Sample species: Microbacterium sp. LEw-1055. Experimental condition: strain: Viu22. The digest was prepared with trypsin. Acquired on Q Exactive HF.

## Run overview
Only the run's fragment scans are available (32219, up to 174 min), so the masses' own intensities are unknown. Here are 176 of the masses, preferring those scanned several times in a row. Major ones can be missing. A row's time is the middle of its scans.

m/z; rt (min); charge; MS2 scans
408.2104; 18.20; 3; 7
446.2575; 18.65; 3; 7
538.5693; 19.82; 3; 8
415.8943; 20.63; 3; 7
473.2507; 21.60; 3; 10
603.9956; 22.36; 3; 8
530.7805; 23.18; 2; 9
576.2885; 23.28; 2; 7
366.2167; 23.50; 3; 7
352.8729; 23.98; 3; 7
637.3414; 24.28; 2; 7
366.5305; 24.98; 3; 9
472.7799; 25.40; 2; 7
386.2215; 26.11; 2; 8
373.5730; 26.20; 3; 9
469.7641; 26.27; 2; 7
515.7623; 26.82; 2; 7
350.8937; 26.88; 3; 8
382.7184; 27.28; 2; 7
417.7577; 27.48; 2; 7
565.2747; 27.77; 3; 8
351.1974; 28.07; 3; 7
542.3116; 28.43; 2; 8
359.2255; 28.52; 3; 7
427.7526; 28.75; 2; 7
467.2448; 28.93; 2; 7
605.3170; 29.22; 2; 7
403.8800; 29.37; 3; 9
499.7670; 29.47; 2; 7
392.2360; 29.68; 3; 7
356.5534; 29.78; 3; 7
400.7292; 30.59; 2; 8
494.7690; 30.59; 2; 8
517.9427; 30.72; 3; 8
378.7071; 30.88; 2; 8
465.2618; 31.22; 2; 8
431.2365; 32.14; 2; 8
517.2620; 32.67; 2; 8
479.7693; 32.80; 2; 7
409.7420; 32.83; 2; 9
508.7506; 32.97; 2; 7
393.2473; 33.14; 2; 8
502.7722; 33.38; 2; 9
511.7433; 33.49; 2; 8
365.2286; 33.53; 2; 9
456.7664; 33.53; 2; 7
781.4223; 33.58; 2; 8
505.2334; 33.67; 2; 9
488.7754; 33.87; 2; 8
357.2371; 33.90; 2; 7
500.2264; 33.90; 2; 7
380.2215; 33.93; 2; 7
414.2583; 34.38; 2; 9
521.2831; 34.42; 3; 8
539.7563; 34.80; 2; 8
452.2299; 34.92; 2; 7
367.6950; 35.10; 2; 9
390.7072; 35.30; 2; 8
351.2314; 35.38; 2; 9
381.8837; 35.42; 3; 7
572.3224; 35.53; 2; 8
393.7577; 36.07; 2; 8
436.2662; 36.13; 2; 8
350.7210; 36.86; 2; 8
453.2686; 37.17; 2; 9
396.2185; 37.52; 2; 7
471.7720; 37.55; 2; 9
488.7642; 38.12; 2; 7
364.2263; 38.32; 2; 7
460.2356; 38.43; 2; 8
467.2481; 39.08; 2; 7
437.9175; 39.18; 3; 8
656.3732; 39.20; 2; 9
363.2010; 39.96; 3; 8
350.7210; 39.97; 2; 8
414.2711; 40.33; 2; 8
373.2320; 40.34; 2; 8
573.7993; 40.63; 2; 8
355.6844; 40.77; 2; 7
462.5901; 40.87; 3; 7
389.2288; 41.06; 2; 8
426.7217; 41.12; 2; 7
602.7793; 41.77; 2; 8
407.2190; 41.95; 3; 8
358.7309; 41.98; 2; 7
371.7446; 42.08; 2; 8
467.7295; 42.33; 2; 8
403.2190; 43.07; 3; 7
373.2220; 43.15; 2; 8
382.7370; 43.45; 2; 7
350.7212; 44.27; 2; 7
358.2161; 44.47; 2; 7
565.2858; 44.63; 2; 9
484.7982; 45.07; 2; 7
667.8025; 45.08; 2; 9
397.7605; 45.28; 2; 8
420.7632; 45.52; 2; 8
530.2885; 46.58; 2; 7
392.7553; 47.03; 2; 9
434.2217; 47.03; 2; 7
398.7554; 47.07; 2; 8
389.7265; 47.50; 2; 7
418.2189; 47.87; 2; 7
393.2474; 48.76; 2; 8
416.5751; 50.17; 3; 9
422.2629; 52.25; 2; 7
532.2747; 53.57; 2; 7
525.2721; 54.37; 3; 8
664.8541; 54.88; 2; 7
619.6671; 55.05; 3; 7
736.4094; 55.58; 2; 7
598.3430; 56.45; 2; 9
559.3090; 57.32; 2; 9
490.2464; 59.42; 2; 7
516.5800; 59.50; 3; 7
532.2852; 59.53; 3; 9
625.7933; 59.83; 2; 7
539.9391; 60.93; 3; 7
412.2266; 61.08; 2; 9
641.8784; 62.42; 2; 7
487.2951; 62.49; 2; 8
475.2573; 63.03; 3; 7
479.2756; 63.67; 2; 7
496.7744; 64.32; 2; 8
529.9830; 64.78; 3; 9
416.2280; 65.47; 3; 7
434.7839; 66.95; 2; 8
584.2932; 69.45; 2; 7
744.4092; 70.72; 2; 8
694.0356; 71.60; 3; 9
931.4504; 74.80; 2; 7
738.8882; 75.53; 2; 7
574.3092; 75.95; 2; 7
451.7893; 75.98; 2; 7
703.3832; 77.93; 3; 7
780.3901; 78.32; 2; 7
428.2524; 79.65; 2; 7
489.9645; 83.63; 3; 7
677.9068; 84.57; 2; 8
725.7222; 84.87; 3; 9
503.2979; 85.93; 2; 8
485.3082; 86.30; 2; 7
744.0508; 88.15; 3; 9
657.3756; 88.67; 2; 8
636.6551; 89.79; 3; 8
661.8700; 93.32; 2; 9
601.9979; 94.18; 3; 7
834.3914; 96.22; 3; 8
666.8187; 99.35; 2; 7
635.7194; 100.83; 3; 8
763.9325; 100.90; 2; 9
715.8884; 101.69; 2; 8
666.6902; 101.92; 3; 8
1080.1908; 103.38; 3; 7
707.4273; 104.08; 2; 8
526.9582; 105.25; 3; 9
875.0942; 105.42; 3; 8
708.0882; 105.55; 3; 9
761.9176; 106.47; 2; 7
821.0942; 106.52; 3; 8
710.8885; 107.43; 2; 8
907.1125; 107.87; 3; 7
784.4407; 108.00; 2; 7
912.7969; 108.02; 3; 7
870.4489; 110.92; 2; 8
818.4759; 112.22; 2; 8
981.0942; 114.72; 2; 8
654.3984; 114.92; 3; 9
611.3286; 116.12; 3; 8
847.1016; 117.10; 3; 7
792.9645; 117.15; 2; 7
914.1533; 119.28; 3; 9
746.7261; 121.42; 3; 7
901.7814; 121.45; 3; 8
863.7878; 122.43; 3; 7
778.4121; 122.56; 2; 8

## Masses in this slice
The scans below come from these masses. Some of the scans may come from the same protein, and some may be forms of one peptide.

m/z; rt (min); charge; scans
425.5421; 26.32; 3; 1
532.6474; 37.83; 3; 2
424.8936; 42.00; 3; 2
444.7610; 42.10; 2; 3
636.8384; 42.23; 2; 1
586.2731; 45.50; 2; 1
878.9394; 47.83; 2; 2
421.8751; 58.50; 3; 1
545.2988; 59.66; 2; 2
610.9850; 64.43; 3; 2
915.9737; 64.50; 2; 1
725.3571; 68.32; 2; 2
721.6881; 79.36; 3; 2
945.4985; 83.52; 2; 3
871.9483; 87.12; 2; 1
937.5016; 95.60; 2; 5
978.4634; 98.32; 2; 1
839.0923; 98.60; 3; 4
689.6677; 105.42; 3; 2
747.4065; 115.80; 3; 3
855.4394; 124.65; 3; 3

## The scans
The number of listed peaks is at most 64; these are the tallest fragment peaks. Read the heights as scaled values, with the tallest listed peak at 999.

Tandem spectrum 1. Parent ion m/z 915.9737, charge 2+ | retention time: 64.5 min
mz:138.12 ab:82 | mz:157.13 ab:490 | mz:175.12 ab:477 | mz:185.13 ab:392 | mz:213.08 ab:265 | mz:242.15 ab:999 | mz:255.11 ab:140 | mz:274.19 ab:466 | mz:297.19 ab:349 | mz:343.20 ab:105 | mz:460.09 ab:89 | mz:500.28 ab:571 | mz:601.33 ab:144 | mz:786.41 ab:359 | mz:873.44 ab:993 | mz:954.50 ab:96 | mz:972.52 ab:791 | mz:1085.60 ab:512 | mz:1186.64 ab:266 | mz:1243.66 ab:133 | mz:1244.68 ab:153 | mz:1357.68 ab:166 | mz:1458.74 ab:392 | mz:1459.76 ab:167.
Peak identities: 242.15 b3, 873.44 y8, 972.52 y9, 500.28 y4, 1085.60 y10, 157.13 a2, 175.12 y1, 274.19 y2, 185.13 b2, 786.41 y7, 1186.64 y11, 1244.68 y12 isotope, 601.33 y5, 1243.66 y12, 954.50 y9-H2O
Ranking:
1. ALGMTNGTIVSGQTPEVR 99%

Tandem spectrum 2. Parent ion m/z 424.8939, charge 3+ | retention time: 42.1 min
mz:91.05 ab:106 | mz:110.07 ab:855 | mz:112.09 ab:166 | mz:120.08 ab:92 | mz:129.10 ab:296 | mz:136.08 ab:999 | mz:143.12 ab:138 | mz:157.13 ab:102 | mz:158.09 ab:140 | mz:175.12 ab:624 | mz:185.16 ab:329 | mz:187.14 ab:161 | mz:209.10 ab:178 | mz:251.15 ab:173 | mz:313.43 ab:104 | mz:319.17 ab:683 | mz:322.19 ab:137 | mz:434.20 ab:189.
Peak identities: 136.08 immonium Y, 110.07 immonium H, 319.17 y3, 175.12 y1, 434.20 y4, 209.10 internal HA, 251.15 b2, 112.09 immonium R-NH3, 158.09 y1-NH3, 322.19 b3
Ranking:
1. IHAVAYALDGSR 90%

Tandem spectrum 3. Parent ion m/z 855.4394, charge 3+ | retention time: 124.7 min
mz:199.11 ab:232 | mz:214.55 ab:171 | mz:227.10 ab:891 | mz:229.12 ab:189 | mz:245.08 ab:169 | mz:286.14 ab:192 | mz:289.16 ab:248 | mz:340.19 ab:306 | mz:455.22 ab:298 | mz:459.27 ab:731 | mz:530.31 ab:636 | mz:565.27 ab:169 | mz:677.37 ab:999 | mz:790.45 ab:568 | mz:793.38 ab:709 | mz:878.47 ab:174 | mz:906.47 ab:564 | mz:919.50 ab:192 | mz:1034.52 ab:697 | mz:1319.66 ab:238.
Peak identities: 677.37 y6, 227.10 internal PE, 459.27 y4, 793.38 b7, 1034.52 y9, 530.31 y5, 790.45 y7, 906.47 b8, 340.19 internal EIP, 455.22 internal PELD, 289.16 y2, 1319.66 y12, 199.11 internal PE-CO, 919.50 y8, 286.14 internal LDG, 229.12 internal VE, 878.47 a8, 565.27 b5, 245.08 internal DE
Ranking:
1. IHEGQVEIPELDGLDELFAGINR 99%

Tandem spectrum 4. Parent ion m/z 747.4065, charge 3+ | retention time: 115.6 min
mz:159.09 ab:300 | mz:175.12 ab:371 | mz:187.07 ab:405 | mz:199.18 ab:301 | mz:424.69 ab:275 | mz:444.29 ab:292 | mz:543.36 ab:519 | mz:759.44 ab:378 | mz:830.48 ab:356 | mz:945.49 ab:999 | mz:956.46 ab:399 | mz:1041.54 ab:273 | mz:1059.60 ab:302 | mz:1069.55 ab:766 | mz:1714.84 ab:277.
Peak identities: 1069.55 b9, 543.36 y5, 187.07 internal GE, 956.46 b8, 759.44 y7, 175.12 y1, 830.48 y8, 159.09 immonium W, 444.29 y4, 1041.54 a9
Ranking:
1. AGEVQREWLIIDATDVVLGR 90%

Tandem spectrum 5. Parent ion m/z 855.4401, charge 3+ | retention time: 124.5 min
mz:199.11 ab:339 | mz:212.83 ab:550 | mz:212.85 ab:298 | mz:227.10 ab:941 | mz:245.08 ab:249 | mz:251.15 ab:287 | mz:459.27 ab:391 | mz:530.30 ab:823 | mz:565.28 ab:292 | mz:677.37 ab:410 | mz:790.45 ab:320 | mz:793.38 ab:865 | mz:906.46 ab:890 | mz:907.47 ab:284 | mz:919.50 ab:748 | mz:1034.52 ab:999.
Same precursor as scan 3 and at about the same time. Shared peaks include that scan's b7, b8, y4, y5, y6, y7, y8 and y9.
Peak identities: 1034.52 y9, 227.10 internal PE, 906.46 b8, 793.38 b7, 530.30 y5, 919.50 y8, 677.37 y6, 459.27 y4, 199.11 internal PE-CO, 790.45 y7, 565.28 b5, 251.15 b2
Ranking:
1. IHEGQVEIPELDGLDELFAGINR 90%

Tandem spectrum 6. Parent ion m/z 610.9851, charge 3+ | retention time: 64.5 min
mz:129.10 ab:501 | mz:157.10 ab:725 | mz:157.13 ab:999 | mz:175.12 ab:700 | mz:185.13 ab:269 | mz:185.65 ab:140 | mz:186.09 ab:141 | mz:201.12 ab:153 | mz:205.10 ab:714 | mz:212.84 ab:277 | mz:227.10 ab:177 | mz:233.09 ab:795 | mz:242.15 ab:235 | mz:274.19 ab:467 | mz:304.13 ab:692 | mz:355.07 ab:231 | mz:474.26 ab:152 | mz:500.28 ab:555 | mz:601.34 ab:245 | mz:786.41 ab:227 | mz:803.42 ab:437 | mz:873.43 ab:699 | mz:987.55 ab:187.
The same neutral mass as scan 1, at another charge and at about the same time. Shared peaks include that scan's b2, b3, y1, y2, y4, y7 and y8.
Peak identities: 157.13 a2, 233.09 internal MT, 205.10 internal MT-CO, 175.12 y1, 873.43 y8, 500.28 y4, 274.19 y2, 185.13 b2, 242.15 b3, 786.41 y7, 227.10 internal PE, 186.09 internal GQ
Ranking:
1. ALGMTNGTIVSGQTPEVR 90%

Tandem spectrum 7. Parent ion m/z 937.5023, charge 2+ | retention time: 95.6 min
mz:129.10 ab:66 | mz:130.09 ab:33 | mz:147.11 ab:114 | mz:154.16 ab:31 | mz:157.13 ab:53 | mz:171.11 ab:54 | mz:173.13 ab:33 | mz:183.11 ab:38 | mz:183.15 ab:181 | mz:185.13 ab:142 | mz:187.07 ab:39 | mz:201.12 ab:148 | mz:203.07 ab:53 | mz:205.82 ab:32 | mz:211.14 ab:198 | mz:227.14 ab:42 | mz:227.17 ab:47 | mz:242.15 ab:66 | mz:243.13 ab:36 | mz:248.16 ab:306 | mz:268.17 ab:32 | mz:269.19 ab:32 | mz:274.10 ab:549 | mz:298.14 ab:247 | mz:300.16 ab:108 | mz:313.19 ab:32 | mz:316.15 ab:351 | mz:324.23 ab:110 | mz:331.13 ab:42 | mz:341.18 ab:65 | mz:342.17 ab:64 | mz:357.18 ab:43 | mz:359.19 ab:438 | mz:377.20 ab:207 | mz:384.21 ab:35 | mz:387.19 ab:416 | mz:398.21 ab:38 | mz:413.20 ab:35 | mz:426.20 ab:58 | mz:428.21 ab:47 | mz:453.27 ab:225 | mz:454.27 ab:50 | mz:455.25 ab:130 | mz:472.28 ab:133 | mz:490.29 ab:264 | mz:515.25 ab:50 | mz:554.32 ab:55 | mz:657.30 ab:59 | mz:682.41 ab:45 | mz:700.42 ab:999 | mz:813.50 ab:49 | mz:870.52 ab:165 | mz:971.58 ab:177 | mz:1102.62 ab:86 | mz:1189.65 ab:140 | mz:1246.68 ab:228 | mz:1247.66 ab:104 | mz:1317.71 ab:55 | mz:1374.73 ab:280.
Peak identities: 700.42 y6, 274.10 internal SDA, 359.19 y3-H2O, 387.19 b4, 316.15 b3, 248.16 y2, 1374.73 y14, 490.29 y4, 298.14 b3-H2O, 1246.68 y12, 453.27 internal PIIE, 377.20 y3, 211.14 internal LP, 183.15 internal LP-CO, 971.58 y9, 870.52 y8, 201.12 b2, 185.13 internal AL, 1189.65 y11, 472.28 y4-H2O, 147.11 y1, 324.23 internal LPI, 300.16 internal DAL, 1102.62 y10, 242.15 internal ALG, 129.10 y1-H2O, 1317.71 y13, 554.32 internal PIIET, 171.11 internal LG, 203.07 internal SD, 157.13 internal AL-CO, 813.50 y7, 227.17 internal II, 682.41 y6-H2O, 357.18 internal DALG, 187.07 internal DA, 183.11 b2-H2O, 243.13 internal IE, 130.09 y1-NH3, 173.13 a2, 313.19 internal ALGA, 268.17 internal GLP
Ranking:
1. LSDALGAGSMTGLPIIETK 99%

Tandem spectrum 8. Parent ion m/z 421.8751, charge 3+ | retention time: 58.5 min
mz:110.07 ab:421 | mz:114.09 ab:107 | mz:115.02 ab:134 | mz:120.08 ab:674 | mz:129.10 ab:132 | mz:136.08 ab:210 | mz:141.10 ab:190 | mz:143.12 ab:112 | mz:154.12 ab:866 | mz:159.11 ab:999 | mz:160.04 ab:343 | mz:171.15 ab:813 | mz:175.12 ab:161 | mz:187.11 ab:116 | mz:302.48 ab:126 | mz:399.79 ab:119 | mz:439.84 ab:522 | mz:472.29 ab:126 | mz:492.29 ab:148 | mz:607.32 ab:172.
Peak identities: 159.11 a2, 120.08 immonium F, 110.07 immonium H, 607.32 y5, 175.12 y1, 492.29 y4, 187.11 b2
Ranking:
1. SVAFDHDFIGR 85%

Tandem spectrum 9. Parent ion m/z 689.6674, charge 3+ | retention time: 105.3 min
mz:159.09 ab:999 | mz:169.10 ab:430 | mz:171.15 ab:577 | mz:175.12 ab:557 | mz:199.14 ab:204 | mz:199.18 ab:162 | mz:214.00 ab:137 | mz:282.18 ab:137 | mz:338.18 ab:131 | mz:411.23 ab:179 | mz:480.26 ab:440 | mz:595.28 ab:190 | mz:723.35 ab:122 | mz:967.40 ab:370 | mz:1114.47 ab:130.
Peak identities: 159.09 immonium W, 171.15 a2, 175.12 y1, 480.26 y4, 169.10 internal AP, 967.40 y8, 199.14 b2, 595.28 y5, 411.23 internal PALE, 282.18 internal PAL, 338.18 y2, 1114.47 y9, 723.35 y6
Ranking:
1. VVSAPALEWFDEQDAAYR 90%

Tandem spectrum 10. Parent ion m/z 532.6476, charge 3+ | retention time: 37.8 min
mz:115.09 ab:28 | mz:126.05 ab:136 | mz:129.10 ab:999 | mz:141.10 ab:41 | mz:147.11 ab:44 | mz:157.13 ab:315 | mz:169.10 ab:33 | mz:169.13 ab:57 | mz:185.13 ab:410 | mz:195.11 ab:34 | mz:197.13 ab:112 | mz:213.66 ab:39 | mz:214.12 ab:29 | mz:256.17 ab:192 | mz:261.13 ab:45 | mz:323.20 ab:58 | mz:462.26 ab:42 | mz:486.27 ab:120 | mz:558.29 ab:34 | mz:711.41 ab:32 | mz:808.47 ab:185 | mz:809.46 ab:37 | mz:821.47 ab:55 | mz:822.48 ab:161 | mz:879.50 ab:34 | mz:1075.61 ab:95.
Peak identities: 129.10 y1-H2O, 185.13 b2, 157.13 a2, 256.17 b3, 808.47 y9, 486.27 y6, 197.13 internal PV, 1075.61 y12, 323.20 internal PPK, 169.13 internal PV-CO, 147.11 y1, 141.10 internal AP-CO, 879.50 y10, 195.11 y5 2+, 169.10 internal AP, 711.41 y8, 214.12 internal AAA
Ranking:
1. LAAAPPPVAPPKPAGGGK 99%

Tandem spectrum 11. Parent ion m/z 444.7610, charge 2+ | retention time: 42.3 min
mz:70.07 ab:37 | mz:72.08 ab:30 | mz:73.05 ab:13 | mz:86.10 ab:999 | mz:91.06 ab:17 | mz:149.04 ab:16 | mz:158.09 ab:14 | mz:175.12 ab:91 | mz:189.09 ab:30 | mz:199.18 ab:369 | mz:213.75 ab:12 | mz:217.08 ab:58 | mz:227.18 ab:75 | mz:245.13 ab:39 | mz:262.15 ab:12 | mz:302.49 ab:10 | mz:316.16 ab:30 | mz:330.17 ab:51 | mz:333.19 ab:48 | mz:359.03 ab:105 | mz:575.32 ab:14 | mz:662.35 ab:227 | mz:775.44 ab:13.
Peak identities: 86.10 immonium L/I, 199.18 a2, 662.35 y6, 175.12 y1, 227.18 b2, 217.08 internal SE, 330.17 internal LSE, 333.19 y3, 245.13 y2-NH3, 189.09 internal SE-CO, 316.16 y3-NH3, 158.09 y1-NH3, 575.32 y5, 775.44 y7, 262.15 y2
Ranking:
1. LLSEIASR 99%

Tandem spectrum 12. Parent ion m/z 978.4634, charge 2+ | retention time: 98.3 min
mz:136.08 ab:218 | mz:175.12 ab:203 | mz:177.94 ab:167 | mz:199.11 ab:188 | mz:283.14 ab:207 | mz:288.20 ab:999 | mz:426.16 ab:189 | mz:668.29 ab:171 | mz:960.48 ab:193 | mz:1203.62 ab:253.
Peak identities: 288.20 y2, 1203.62 y11, 136.08 immonium Y, 283.14 a2, 175.12 y1, 426.16 b3
Ranking:
1. FYDPTEGSVTLDDIDLR 90%

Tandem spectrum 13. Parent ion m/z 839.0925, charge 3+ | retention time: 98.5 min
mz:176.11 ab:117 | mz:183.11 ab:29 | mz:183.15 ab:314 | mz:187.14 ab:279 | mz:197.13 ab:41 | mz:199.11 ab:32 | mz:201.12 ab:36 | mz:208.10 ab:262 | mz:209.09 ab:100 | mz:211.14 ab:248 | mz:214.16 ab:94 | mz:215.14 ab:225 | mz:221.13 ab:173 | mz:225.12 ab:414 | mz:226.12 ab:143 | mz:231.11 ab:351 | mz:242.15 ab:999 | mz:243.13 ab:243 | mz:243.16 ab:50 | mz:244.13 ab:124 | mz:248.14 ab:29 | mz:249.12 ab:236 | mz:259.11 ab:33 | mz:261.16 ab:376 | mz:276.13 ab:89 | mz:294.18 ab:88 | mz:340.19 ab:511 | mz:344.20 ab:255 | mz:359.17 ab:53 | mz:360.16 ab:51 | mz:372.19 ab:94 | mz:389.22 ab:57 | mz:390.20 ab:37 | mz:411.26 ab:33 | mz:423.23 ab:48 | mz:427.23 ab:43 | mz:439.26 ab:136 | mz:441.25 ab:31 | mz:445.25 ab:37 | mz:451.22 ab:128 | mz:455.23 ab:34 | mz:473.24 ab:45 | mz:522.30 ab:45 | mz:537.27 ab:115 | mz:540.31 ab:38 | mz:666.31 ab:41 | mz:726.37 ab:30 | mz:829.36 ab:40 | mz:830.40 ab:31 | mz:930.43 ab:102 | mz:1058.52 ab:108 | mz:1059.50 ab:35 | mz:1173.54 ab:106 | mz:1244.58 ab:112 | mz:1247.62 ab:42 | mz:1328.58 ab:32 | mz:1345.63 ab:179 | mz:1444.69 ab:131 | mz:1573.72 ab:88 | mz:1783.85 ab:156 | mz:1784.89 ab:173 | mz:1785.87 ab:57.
Peak identities: 242.15 b2, 340.19 internal IEP, 225.12 b2-NH3, 261.16 y2, 231.11 internal FT-H2O, 183.15 internal PL-CO, 187.14 internal TI-CO, 211.14 internal PL, 249.12 internal FT, 215.14 internal TI, 1345.63 y11, 221.13 internal FT-CO, 1783.85 y15, 439.26 internal PLEV, 1444.69 y12, 244.13 y2-NH3, 537.27 y4, 1244.58 y10, 1058.52 y8, 1173.54 y9, 930.43 y7, 372.19 b3-NH3, 214.16 a2, 276.13 internal QF, 1573.72 y13, 389.22 b3, 473.24 b4-NH3, 197.13 internal TI-H2O, 666.31 y5, 829.36 y6, 390.20 y3, 201.12 internal VT, 1328.58 y11-NH3, 248.14 internal QF-CO, 183.11 internal VT-H2O
Ranking:
1. IQFTIEPLEVTADKTYEFENK 99%

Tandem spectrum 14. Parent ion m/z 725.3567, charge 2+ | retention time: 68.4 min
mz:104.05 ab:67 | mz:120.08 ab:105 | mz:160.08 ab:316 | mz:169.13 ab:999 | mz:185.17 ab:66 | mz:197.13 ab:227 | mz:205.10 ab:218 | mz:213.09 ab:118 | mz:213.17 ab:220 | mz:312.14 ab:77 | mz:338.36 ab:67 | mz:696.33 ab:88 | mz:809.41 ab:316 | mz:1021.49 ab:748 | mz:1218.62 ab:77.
Peak identities: 169.13 internal PV-CO, 1021.49 y9, 809.41 y7, 197.13 internal PV, 205.10 a2, 213.09 internal PD, 696.33 y6, 312.14 b3-H2O, 104.05 immonium M
Ranking:
1. MTPVPDLGEATYR 90%

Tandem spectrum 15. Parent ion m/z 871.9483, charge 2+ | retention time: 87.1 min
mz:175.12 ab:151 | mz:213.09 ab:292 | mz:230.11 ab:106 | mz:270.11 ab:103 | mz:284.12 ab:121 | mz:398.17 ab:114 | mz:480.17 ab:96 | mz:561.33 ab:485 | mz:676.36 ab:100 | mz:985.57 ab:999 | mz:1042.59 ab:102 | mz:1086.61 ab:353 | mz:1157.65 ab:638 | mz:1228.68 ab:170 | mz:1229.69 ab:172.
Peak identities: 985.57 y9, 1157.65 y11, 561.33 y5, 1086.61 y10, 213.09 internal PD, 1229.69 y12 isotope, 1228.68 y12, 175.12 y1, 284.12 internal PDA, 270.11 internal GPD, 676.36 y6
Ranking:
1. SSGPDAAATPLVDALTTR 90%

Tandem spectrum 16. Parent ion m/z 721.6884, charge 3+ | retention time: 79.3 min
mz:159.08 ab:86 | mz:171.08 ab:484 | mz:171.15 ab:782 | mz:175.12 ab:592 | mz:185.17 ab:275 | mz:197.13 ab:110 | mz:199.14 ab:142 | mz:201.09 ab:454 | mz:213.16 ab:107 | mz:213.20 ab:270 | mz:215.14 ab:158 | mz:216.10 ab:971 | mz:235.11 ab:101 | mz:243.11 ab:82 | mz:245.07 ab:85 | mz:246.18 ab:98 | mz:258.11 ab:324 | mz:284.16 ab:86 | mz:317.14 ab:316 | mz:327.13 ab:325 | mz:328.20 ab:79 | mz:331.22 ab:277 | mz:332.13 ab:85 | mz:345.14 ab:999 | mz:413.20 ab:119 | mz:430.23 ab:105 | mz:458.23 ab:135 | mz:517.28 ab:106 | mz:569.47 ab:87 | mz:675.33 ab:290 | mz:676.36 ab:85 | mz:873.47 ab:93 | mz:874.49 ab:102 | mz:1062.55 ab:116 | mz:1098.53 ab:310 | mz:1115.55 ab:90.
Peak identities: 345.14 b4, 216.10 b3, 175.12 y1, 201.09 internal AE, 327.13 b4-H2O, 258.11 internal GAE, 317.14 a4, 1098.53 y10-NH3, 675.33 y12 2+, 331.22 y2, 185.17 internal IV-CO, 458.23 b5, 213.16 internal IV, 517.28 y4, 430.23 a5, 235.11 internal FS, 1115.55 y10
Ranking:
1. SGAEIVAADFSPGMIAEGERR 90%

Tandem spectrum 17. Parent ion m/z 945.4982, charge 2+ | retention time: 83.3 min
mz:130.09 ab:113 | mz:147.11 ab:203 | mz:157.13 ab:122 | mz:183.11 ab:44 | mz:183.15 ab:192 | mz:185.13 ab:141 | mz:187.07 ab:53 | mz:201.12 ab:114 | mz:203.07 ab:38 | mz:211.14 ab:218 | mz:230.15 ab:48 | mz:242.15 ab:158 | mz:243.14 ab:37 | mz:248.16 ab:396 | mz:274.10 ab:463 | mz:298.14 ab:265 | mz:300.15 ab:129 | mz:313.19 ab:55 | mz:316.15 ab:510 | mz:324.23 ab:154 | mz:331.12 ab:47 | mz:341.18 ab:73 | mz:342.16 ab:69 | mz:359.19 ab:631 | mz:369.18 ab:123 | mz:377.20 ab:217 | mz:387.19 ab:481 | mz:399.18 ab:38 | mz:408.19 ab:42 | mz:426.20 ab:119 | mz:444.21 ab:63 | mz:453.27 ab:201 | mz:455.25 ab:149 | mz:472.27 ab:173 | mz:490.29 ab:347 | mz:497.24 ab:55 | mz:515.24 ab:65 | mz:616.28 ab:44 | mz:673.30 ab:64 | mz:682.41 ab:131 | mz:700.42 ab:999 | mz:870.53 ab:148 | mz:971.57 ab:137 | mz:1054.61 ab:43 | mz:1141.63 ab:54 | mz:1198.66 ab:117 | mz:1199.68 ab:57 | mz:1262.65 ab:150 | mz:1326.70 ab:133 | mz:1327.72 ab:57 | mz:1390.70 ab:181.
Against scan 7, the neutral mass is about 15.99 Da heavier. Recurring here: scan 7's b4, y1, y2, y3, y4, y6, y8 and y9. Moved by the same mass: that scan's y12 to 1262.65.
Peak identities: 700.42 y6, 359.19 y3-H2O, 316.15 b3, 387.19 b4, 274.10 internal SDA, 248.16 y2, 490.29 y4, 298.14 b3-H2O, 211.14 internal LP, 377.20 y3, 147.11 y1, 453.27 internal PIIE, 183.15 internal LP-CO, 472.27 y4-H2O, 242.15 internal ALG, 324.23 internal LPI, 1262.65 y12, 870.53 y8, 185.13 internal AL, 971.57 y9, 682.41 y6-H2O, 300.15 internal DAL, 369.18 b4-H2O, 157.13 internal AL-CO, 1198.66 y12-CH4SO, 201.12 b2, 130.09 y1-NH3, 313.19 internal ALGA, 187.07 internal DA, 230.15 y2-H2O, 183.11 b2-H2O, 1054.61 y10-CH4SO, 203.07 internal SD, 243.14 internal IE
Ranking:
1. LSDALGAGSM[Oxidation]TGLPIIETK 99%

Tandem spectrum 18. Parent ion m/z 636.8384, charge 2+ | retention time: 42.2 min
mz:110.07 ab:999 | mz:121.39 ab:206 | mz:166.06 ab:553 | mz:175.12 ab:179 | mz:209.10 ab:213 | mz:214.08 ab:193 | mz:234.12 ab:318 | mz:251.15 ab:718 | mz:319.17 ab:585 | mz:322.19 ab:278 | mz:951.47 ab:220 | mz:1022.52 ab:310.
Same neutral mass as scan 2, at another charge and at about the same time. Recurring here: that scan's b2, b3, y1 and y3.
Peak identities: 110.07 immonium H, 251.15 b2, 319.17 y3, 1022.52 y10, 322.19 b3, 951.47 y9, 209.10 internal HA, 175.12 y1
Ranking:
1. IHAVAYALDGSR 90%

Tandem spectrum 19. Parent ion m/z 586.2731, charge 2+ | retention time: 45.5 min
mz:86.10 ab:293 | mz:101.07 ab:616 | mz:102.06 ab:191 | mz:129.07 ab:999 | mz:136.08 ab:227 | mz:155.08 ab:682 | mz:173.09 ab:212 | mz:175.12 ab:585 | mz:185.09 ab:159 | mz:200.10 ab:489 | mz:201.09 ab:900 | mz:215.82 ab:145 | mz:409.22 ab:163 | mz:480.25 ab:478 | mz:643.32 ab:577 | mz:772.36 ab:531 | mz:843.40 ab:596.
Peak identities: 129.07 b2, 201.09 internal AE, 101.07 a2, 843.40 y7, 175.12 y1, 643.32 y5, 772.36 y6, 200.10 b3, 480.25 y4, 136.08 immonium Y, 173.09 internal AE-CO, 102.06 immonium E, 409.22 y3
Ranking:
1. GAAEAEYASFR 99%

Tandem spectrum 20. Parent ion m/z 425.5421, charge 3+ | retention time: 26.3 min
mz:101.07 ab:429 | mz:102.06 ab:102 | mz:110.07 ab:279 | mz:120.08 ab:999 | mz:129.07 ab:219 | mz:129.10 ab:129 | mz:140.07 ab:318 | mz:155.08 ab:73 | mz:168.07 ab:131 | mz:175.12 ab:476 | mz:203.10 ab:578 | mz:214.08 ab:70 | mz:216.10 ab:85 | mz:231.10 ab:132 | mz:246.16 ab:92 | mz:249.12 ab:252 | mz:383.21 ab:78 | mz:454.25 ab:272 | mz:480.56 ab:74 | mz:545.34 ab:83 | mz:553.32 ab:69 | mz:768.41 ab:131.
Peak identities: 120.08 immonium F, 203.10 a2, 175.12 y1, 101.07 immonium Q, 110.07 immonium H, 454.25 y4, 231.10 b2, 768.41 y7, 102.06 immonium E, 246.16 y2, 216.10 internal SQ, 383.21 y3, 553.32 y5
Ranking:
1. TEFESQVAHAR 99%

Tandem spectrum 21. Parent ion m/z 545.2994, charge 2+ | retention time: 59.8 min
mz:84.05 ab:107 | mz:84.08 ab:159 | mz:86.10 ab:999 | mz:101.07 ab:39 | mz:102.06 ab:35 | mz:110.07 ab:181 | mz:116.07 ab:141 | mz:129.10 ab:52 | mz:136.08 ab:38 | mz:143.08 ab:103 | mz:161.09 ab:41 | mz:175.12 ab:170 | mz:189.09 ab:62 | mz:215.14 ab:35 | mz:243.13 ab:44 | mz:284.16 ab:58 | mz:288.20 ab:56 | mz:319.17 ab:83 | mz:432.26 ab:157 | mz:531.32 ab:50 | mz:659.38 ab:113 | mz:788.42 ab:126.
Peak identities: 86.10 immonium L/I, 175.12 y1, 432.26 y4, 788.42 y7, 659.38 y6, 84.05 immonium E-H2O, 319.17 y3, 189.09 b2, 284.16 b3-H2O, 531.32 y5, 243.13 internal IE, 161.09 a2, 101.07 immonium Q, 215.14 internal TI, 102.06 immonium E
Ranking:
1. STIEQVLGSR 99%

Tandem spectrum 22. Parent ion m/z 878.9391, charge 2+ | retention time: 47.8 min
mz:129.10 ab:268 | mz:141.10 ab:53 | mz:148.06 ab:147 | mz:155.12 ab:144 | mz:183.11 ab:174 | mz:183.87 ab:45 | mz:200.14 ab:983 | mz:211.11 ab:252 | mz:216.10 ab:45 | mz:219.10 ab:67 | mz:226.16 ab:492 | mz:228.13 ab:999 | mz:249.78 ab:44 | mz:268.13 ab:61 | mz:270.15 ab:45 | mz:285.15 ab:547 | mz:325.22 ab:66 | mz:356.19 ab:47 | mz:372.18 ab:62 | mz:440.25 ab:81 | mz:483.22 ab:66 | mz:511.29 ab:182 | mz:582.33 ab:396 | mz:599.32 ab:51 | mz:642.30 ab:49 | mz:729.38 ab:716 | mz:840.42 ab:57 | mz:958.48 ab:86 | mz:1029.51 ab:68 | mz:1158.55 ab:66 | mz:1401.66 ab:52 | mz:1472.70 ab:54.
Peak identities: 228.13 b2, 200.14 a2, 729.38 y7, 285.15 b3, 226.16 internal PK, 211.11 b2-NH3, 511.29 internal PKVDA, 148.06 y1, 958.48 y9, 440.25 internal PKVD, 1029.51 y10, 219.10 y2, 325.22 internal PKV, 483.22 b6-NH3, 1158.55 y11, 268.13 b3-NH3, 840.42 y8-NH3, 1472.70 y15, 1401.66 y14, 599.32 b7, 356.19 b4, 216.10 internal GAS
Ranking:
1. NLGASGVEATQPKVDAAE 99%

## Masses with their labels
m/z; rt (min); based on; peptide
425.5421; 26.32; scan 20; TEFESQVAHAR
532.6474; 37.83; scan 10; LAAAPPPVAPPKPAGGGK
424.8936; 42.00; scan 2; IHAVAYALDGSR
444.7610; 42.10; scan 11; LLSEIASR
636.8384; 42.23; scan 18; IHAVAYALDGSR
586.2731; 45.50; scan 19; GAAEAEYASFR
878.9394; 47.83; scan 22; NLGASGVEATQPKVDAAE
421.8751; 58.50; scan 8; SVAFDHDFIGR
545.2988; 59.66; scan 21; STIEQVLGSR
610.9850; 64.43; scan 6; ALGMTNGTIVSGQTPEVR
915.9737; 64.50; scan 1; ALGMTNGTIVSGQTPEVR
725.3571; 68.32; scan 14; MTPVPDLGEATYR
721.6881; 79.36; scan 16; SGAEIVAADFSPGMIAEGERR
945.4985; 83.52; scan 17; LSDALGAGSM[Oxidation]TGLPIIETK
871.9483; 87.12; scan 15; SSGPDAAATPLVDALTTR
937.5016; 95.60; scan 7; LSDALGAGSMTGLPIIETK
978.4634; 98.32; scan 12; FYDPTEGSVTLDDIDLR
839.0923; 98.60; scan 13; IQFTIEPLEVTADKTYEFENK
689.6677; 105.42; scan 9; VVSAPALEWFDEQDAAYR
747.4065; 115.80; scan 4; AGEVQREWLIIDATDVVLGR
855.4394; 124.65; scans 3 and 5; IHEGQVEIPELDGLDELFAGINR